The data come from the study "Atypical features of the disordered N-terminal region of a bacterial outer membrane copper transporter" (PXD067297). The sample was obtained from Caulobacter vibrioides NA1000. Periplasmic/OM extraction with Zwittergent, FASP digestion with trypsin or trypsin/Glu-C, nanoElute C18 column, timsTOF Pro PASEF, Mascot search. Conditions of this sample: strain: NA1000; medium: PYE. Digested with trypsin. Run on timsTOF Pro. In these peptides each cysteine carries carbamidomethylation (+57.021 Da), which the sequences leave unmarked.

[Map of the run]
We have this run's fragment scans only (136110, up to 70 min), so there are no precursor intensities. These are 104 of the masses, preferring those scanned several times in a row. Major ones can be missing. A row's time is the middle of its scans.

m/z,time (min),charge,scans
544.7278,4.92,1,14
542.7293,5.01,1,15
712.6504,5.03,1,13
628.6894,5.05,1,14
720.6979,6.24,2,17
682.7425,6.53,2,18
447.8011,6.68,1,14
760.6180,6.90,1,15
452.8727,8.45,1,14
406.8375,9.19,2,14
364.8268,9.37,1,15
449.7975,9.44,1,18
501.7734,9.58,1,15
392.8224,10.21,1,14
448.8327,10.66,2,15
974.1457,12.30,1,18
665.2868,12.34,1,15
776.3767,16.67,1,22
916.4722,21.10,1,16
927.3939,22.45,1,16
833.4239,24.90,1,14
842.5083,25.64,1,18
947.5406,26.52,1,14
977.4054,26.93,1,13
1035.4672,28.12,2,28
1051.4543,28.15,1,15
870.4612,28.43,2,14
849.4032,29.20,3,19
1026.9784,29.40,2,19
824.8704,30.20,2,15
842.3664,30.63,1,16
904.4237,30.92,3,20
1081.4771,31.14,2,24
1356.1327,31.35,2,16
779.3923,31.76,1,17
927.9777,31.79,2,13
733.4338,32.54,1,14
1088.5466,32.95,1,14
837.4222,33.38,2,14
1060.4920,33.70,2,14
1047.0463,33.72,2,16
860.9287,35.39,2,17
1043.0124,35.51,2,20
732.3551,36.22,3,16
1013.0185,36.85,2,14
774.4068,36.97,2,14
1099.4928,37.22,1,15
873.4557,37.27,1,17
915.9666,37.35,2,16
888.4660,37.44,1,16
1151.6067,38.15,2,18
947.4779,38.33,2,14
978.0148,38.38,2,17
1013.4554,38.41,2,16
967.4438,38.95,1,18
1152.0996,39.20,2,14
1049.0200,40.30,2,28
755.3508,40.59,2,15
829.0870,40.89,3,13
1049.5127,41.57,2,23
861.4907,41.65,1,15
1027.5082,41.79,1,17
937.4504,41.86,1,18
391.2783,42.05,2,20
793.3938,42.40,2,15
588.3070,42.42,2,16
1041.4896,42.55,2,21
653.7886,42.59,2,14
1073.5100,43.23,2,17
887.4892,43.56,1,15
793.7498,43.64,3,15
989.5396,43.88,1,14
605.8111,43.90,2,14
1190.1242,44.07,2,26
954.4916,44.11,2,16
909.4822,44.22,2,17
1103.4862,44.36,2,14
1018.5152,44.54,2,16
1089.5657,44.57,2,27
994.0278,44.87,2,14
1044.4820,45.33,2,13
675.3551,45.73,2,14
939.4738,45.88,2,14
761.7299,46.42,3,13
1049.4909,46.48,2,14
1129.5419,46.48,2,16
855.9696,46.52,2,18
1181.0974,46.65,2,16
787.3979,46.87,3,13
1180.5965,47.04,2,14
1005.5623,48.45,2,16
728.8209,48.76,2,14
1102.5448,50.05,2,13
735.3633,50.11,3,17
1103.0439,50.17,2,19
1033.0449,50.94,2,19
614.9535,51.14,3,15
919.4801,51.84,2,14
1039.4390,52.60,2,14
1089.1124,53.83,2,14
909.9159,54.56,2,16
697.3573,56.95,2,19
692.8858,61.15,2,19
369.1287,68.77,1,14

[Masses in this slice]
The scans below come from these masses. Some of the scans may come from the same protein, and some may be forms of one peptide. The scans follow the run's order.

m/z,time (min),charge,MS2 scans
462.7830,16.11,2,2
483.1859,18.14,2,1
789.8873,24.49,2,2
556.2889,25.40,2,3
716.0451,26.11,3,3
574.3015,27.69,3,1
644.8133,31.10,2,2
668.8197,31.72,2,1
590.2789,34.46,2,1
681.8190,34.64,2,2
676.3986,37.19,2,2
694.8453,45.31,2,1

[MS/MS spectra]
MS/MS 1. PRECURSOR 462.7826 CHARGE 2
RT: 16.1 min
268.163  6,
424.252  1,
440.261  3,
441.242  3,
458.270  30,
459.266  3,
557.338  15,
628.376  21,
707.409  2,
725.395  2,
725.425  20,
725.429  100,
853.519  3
Potential peptides:
- AKPAVPVSR: 99%
Peak assignments: y4 (458.270); y5 +V (557.338); y6 +A (628.376); y7 +P (725.429); y8 +K (853.519); y4-H2O (440.261); y4-NH3 (441.242); y7-H2O (707.409); internal PAV (268.163)

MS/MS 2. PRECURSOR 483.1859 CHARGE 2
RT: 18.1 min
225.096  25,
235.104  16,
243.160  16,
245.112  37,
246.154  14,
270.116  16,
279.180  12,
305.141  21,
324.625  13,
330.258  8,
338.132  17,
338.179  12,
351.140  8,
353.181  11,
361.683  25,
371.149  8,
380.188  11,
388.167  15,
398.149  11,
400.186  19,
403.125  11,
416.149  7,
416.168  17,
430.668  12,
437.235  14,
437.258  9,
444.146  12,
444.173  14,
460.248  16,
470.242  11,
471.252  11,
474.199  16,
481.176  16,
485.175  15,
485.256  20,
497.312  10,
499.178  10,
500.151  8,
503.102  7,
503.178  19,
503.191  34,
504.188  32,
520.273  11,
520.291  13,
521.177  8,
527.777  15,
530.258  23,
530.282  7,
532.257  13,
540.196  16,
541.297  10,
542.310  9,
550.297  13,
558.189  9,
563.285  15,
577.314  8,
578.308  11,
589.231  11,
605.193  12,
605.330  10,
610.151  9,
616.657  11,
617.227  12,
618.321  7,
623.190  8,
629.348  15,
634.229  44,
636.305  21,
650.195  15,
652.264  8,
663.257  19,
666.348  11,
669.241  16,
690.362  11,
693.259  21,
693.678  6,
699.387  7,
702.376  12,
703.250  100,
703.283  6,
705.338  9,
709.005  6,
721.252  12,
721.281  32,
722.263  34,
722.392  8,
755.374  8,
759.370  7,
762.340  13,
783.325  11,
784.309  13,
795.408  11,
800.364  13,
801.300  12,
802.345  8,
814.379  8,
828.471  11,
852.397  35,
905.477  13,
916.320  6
Potential peptides:
- SHYDMSPE: 90%
Peak assignments: y2 +PE (245.112); b2 +SH (225.096); b3 +Y (388.167); b4 +D (503.191); b5 +M (634.229); b6 +S (721.252); y7-H2O^2 (430.668); b4-H2O (485.175); b6-H2O (703.250); a6 (693.259)

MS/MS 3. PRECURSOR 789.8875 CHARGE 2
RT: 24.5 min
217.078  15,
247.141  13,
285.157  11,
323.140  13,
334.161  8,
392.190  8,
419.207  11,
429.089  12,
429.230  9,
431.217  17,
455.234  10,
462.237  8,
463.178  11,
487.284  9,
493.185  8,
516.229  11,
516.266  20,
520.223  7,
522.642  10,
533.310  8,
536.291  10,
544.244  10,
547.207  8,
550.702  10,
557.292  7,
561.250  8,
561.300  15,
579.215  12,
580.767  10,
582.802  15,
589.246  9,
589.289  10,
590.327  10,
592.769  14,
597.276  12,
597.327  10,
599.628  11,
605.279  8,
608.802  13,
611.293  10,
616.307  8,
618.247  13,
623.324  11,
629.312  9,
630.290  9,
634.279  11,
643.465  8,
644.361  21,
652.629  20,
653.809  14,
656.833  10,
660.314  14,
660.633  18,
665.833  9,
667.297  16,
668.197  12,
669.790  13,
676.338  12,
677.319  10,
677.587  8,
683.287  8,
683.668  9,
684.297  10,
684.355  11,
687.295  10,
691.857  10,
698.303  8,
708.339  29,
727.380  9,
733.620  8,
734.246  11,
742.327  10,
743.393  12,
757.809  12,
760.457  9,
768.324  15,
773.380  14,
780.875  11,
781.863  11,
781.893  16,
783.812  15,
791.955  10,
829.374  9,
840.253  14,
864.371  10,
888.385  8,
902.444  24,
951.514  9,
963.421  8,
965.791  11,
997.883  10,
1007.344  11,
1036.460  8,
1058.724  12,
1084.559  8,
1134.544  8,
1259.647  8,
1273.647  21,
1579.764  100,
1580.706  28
Potential peptides:
- YSAANGIEEKPISAE: 75%
- another sequence or form: 25%
Peak assignments: y4 (419.207); y5 +P (516.266); y6 +K (644.361); y8 +EE (902.444); y12^2 (629.312); b7 (677.319); b12 (1273.647); b6-NH3 (547.207); prec-H2O^2 (780.875)

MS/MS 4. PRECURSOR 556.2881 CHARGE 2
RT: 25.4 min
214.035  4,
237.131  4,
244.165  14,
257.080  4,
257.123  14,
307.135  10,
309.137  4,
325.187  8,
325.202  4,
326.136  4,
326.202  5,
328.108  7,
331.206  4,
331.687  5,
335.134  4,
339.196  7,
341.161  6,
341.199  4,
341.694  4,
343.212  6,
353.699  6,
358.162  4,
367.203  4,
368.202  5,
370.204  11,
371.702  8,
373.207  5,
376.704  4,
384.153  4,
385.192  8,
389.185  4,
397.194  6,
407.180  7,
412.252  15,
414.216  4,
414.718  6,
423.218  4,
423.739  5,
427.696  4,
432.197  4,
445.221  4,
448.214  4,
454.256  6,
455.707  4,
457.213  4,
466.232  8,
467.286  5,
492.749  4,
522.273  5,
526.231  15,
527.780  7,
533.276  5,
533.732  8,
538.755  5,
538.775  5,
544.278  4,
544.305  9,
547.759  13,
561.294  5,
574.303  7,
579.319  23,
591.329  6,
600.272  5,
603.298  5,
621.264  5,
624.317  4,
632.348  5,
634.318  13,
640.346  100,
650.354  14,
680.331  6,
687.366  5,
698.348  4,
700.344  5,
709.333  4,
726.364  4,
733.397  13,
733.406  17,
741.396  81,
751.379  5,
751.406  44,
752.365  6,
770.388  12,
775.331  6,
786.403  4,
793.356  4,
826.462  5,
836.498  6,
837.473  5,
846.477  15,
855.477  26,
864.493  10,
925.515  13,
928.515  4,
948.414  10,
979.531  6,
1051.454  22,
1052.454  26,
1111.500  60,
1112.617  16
Potential peptides:
- TVHGALATLND: 70%
- another sequence or form: 30%
Peak assignments: b5 (466.232); b6 +L (579.319); b7 +A (650.354); b8 +T (751.406); b9 +L (864.493); y7-NH3 (700.344); b7-H2O (632.348); b8-H2O (733.397); b8-H2O^2 (367.203); b9-H2O (846.477); b9-H2O^2 (423.739)

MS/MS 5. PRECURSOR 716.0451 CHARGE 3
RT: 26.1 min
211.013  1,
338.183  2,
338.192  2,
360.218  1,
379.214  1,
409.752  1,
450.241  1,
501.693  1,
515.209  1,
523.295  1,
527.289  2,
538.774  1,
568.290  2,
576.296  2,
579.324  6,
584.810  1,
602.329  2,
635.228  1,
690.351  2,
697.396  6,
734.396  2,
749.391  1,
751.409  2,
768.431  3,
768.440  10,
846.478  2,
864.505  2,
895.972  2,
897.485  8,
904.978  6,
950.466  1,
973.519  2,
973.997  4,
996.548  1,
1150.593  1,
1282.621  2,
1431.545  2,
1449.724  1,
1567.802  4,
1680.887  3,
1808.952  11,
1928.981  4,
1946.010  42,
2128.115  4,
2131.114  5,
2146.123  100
Potential peptides:
- TVHGALATLNDGVEAPRPAEK: 99%
Peak assignments: y6 (697.396); y7 +A (768.440); y8 +E (897.485); y9 +V (996.548); y10^2 +G (527.289); y11^2 +D (584.810); y12 +N (1282.621); y15 +ATL (1567.802); y16 +L (1680.887); y18 +GA (1808.952); y18^2 (904.978); y19 +H (1946.010); y19^2 (973.519); b3 +TVH (338.183); b6 +GAL (579.324); b8 +AT (751.409); b9 +L (864.505); b12 +NDG (1150.593); b15 +VEA (1449.724); y11-NH3^2 (576.296); y18-H2O^2 (895.972); y19-NH3 (1928.981); b9-H2O (846.478); b11-NH3^2 (538.774); prec (2146.123)

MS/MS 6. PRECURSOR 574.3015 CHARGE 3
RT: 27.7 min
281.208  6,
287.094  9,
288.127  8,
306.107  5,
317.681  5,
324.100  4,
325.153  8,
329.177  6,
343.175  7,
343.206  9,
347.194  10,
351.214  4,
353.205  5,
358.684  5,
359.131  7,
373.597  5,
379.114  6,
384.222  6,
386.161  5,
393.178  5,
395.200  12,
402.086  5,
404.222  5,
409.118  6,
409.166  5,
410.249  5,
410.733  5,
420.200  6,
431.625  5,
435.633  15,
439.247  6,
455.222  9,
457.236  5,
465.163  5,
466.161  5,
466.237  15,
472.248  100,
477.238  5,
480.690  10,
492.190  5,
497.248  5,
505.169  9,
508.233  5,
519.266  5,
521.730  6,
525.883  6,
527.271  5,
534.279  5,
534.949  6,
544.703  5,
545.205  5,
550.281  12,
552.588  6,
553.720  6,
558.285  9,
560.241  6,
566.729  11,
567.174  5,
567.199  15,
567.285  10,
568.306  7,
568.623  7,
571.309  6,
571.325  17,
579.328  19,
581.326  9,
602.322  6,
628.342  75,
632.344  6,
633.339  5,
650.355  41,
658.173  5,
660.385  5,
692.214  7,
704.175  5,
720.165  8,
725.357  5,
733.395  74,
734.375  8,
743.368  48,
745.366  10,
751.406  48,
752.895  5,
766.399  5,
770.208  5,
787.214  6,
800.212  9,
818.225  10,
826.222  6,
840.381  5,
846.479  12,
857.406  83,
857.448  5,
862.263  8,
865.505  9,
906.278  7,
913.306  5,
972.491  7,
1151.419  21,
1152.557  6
Compared with scan 5, this peptide measures about 425.23 Da lighter. Recurring here: that scan's b6 and b8. Shifted by that mass: that scan's y7 to 343.206 (y3 here), y8 to 472.248 (y4 here), y9 to 571.325 (y5 here), y12 to 857.406 (y8 here).
Potential peptides:
- TVHGALATLNDGVEAPR: 99%
Peak assignments: y3 +APR (343.206); y4 +E (472.248); y5 +V (571.325); y6 +G (628.342); y7 +D (743.368); y8 +N (857.406); b4 (395.200); b5 +A (466.237); b6 +L (579.328); b7 +A (650.355); b8 +T (751.406); b15^2 (725.357); y4-NH3 (455.222); y8-NH3 (840.381); y8-H2O^2 (420.200); y9-NH3^2 (477.238); y10-H2O^2 (527.271); b7-H2O (632.344); b8-H2O (733.395); b9-H2O (846.479); b12-NH3^2 (567.285); prec-H2O^3 (568.306); prec-NH3^3 (568.623); internal TLN (329.177); internal NDGV (386.161)

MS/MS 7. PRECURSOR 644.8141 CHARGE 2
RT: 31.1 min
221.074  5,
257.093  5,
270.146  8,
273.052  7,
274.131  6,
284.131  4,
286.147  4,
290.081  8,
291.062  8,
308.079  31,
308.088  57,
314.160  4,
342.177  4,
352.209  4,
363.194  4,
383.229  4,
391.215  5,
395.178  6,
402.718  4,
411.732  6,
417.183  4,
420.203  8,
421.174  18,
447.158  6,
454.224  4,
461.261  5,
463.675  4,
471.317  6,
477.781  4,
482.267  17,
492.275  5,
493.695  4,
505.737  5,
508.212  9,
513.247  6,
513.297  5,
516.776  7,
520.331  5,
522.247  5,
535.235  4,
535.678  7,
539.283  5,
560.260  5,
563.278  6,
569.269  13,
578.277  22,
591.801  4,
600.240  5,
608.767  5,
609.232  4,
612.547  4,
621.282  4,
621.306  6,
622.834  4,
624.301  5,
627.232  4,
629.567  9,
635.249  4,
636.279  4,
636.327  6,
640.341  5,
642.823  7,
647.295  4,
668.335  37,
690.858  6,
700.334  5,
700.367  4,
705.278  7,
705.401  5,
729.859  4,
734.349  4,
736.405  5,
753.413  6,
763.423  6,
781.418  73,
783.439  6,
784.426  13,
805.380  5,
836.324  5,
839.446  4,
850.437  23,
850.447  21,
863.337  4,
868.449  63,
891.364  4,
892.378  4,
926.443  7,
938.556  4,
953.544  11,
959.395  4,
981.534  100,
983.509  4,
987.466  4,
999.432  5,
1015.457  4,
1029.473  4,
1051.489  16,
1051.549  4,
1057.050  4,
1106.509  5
Potential peptides:
- ERPADVISLCE: 95%
Peak assignments: y2 +CE (308.088); y3 +L (421.174); y4 +S (508.212); y5 +I (621.282); b2 +ER (286.147); b5 +PAD (569.269); b6 +V (668.335); b7 +I (781.418); b7^2 (391.215); b8 +S (868.449); b9 +L (981.534); y2-H2O (290.081); b7-H2O (763.423); b8-H2O (850.437); b9-H2O^2 (482.267); a6 (640.341); a9 (953.544)

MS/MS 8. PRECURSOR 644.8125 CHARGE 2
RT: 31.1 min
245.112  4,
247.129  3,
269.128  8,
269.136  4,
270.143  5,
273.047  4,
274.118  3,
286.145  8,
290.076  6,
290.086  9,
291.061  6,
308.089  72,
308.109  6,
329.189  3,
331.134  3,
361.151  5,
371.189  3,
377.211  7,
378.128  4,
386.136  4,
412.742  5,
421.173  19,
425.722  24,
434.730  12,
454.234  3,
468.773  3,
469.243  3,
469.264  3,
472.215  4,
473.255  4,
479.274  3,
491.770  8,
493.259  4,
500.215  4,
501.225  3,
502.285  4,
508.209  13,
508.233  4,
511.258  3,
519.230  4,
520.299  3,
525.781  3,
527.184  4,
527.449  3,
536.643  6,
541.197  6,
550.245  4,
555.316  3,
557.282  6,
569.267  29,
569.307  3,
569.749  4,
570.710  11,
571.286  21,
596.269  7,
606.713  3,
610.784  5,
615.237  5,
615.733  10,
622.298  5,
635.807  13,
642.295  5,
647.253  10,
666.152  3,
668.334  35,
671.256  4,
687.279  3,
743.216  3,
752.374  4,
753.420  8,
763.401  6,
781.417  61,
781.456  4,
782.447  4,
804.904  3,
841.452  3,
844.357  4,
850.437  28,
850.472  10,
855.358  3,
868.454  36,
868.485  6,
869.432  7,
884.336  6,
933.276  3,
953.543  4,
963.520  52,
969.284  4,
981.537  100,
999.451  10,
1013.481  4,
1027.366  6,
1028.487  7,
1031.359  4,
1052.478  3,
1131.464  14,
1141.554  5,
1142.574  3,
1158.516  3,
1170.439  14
The same precursor as scan 7 and at about the same time. Recurring here: that scan's b5, b6, b7, b8, b9, y2, y3 and y4.
Potential peptides:
- ERPADVISLCE: 99%
Peak assignments: y2 +CE (308.089); y3 +L (421.173); y4 +S (508.209); b4 (454.234); b5 +D (569.267); b6 +V (668.334); b7 +I (781.417); b8 +S (868.454); b8^2 (434.730); b9 +L (981.537); b10 +C (1141.554); b10^2 (571.286); y2-H2O (290.076); b2-NH3 (269.128); b7-H2O (763.401); b8-H2O (850.437); b8-H2O^2 (425.722); b9-H2O (963.520); a7 (753.420); a9 (953.543); prec-H2O^2 (635.807); internal SLC (361.151)

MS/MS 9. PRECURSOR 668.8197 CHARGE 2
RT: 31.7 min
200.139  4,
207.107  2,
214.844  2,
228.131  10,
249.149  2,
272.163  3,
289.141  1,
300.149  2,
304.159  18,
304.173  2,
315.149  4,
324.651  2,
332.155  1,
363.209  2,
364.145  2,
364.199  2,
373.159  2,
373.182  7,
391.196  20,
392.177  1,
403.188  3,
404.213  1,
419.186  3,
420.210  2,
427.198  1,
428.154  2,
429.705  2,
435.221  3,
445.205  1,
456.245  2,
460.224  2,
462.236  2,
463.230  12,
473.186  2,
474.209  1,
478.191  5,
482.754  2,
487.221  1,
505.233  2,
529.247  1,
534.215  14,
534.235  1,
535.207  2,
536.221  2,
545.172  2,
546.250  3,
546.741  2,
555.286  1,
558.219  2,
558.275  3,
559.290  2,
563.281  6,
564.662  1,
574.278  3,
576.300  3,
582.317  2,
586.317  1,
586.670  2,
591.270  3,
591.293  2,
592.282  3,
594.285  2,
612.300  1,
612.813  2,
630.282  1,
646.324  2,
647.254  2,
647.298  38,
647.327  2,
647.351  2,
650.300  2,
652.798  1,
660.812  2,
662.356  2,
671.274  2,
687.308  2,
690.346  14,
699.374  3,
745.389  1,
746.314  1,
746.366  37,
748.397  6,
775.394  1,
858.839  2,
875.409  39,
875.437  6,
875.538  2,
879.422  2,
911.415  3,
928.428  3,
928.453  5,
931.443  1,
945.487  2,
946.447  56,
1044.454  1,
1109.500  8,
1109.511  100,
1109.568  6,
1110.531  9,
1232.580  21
Potential peptides:
- NIYAQ(deam)VIDDER: 99%
Peak assignments: y2 +ER (304.159); y3 +D (419.186); y4 +D (534.215); y5 +I (647.298); y6 +V (746.366); y7 +Q(deam) (875.409); y8 +A (946.447); y9 +Y (1109.511); b2 +NI (228.131); b3 +Y (391.196); b4 +A (462.236); b5 +Q(deam) (591.270); b6 +V (690.346); y5-NH3 (630.282); y5-H2O^2 (315.149); y8-H2O (928.428); y9-H2O^2 (546.250); y9-NH3^2 (546.741); b3-H2O (373.182); b4-NH3 (445.205); a2 (200.139); a3 (363.209); a5 (563.281); internal IDDE (473.186)

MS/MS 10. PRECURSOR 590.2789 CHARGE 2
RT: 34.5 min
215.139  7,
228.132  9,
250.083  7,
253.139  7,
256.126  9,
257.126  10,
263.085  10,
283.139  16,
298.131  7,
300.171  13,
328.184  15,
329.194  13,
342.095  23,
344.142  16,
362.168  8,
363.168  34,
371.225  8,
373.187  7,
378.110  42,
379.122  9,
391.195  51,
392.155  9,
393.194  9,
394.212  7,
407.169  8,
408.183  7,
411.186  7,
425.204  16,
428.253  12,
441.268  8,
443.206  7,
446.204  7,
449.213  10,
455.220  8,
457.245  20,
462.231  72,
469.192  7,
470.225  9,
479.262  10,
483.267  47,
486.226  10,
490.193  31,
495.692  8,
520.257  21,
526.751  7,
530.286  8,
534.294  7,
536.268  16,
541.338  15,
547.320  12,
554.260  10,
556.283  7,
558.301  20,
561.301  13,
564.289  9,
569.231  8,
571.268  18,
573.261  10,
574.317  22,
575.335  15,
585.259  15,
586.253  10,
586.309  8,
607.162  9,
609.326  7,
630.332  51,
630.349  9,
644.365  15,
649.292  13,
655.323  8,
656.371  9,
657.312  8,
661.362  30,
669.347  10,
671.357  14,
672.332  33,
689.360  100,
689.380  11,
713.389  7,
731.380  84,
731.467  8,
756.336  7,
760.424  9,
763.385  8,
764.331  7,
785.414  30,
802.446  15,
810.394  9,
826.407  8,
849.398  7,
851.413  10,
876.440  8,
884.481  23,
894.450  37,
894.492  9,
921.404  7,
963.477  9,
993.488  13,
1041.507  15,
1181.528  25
Against scan 9, the neutral mass is about 157.08 Da lighter. The peaks in common include that scan's b2, b3 and b4.
Potential peptides:
- NIYAQVIDDE: 99%
Peak assignments: y2 +DE (263.085); y3 +D (378.110); b2 +NI (228.132); b3 +Y (391.195); b4 +A (462.231); b6 +QV (689.360); b7 +I (802.446); b3-H2O (373.187); b5-NH3 (573.261); b6-H2O (671.357); b6-NH3 (672.332); b7-NH3 (785.414); a6 (661.362); internal VID (328.184); internal IDD (344.142)

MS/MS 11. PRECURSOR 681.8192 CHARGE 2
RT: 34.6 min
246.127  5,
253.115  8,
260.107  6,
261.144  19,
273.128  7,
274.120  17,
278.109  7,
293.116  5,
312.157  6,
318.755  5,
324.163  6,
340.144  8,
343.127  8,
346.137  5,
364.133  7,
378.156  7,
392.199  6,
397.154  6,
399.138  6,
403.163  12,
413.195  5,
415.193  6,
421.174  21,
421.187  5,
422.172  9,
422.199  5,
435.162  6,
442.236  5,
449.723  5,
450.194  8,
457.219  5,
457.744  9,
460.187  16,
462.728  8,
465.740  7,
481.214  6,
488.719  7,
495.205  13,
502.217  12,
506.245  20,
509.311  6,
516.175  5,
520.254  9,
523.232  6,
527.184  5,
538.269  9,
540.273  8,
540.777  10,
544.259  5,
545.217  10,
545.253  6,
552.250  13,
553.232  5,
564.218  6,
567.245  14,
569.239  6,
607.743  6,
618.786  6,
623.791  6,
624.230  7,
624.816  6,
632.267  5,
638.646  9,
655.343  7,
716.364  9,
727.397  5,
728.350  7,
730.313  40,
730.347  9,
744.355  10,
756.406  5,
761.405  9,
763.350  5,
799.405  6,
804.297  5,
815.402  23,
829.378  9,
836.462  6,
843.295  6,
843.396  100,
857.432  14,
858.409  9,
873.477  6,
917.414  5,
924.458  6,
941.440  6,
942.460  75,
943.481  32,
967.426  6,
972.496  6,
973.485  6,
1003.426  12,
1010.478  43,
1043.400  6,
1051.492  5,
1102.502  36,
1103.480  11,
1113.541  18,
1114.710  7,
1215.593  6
Potential peptides:
- SVQHDYIVCLE: 99%
Peak assignments: y2 +LE (261.144); y3 +C (421.174); y4 +V (520.254); b5 (567.245); b6 +Y (730.313); b7 +I (843.396); b7^2 (422.199); b8 +V (942.460); b9 +C (1102.502); b10 +L (1215.593); y3-H2O (403.163); b7-H2O^2 (413.195); b8-H2O (924.458); b8-H2O^2 (462.728); a7 (815.402)

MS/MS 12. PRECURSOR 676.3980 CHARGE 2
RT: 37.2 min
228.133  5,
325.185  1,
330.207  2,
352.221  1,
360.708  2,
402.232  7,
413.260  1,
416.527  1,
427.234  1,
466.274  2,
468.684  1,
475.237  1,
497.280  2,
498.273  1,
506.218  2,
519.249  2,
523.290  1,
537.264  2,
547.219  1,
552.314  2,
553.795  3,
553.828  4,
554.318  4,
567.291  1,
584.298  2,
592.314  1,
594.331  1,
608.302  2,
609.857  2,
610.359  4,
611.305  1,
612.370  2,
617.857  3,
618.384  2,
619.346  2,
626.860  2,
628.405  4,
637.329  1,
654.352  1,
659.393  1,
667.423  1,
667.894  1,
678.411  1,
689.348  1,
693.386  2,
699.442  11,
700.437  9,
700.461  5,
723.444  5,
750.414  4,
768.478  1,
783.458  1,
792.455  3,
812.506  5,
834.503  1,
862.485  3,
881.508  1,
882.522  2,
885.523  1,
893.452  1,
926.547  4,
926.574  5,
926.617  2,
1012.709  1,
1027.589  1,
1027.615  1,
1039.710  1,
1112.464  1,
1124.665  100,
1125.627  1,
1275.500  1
Potential peptides:
- VQPTNLALLSAPK: 99%
Peak assignments: y4 (402.232); y6 +LL (628.405); y7 +A (699.442); y9 +NL (926.574); y10 +T (1027.615); y11 +P (1124.665); y12^2 +Q (626.860); b2 +VQ (228.133); b3 +P (325.185); y11-H2O^2 (553.828); y11-NH3^2 (554.318); y12-H2O^2 (617.857); prec-NH3^2 (667.894); internal PTNLAL (610.359)

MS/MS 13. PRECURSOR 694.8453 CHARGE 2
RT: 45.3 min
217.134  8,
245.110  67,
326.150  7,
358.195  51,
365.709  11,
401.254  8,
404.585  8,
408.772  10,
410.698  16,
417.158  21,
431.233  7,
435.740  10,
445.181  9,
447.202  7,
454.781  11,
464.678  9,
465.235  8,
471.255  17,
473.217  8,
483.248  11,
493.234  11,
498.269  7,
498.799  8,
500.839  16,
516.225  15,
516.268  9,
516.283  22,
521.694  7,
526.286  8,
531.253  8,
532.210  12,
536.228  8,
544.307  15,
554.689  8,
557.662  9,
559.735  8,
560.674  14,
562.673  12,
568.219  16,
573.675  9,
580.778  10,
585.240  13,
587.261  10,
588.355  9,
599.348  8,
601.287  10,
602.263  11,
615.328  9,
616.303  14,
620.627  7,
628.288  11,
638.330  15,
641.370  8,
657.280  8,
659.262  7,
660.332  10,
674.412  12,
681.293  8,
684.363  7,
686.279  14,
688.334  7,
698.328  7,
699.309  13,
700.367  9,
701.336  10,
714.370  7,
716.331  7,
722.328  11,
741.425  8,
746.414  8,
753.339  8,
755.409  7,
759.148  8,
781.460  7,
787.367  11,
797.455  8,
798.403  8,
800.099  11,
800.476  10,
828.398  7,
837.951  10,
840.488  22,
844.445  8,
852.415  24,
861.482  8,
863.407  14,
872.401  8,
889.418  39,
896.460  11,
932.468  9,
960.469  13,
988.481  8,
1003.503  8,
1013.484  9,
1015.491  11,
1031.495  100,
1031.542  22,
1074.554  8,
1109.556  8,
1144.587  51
Potential peptides:
- APFISVNCAAIPE: 70%
- another sequence or form: 30%
Peak assignments: y2 +PE (245.110); y3 +I (358.195); b5 (516.283); b8 +VNC (889.418); b9 +A (960.469); b10 +A (1031.495); b11 +I (1144.587); b5-H2O (498.269); b8-NH3 (872.401); b10-H2O (1013.484); a9 (932.468); a10 (1003.503)

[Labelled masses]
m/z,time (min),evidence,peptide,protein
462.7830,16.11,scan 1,AKPAVPVSR,ROS/MUCR transcriptional regulator (A0A0H3C7B0)
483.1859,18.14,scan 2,SHYDMSPE,ROS/MUCR transcriptional regulator (A0A0H3C7B0)
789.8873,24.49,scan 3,YSAANGIEEKPISAE (uncertain),"flbD, if the peptide is right"
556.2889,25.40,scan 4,TVHGALATLND (uncertain),"ROS/MUCR transcriptional regulator (A0A0H3C7B0), if the peptide is right"
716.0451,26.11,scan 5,TVHGALATLNDGVEAPRPAEK,ROS/MUCR transcriptional regulator (A0A0H3C7B0)
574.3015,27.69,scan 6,TVHGALATLNDGVEAPR,ROS/MUCR transcriptional regulator (A0A0H3C7B0)
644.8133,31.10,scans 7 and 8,ERPADVISLCE,flbD
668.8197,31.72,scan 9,NIYAQ(deam)VIDDER,rplR
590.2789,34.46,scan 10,NIYAQVIDDE,rplR
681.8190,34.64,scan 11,SVQHDYIVCLE,ROS/MUCR transcriptional regulator (A0A0H3C7B0)
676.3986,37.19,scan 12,VQPTNLALLSAPK,dipI
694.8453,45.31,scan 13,APFISVNCAAIPE (uncertain),"flbD, if the peptide is right"

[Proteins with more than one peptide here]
- Scans 1, 2, 5, 6 and 11: 5 peptides of ROS/MUCR transcriptional regulator (CCNA_01418, A0A0H3C7B0). These scans cover residues 47-87 and 101-108 of its 148 residues. Scan 4 may belong here too.
- Scans 9 and 10: 2 peptides of Large ribosomal subunit protein uL18 (rplR, B8H4F0). These scans cover residues 38-48 of its 116 residues.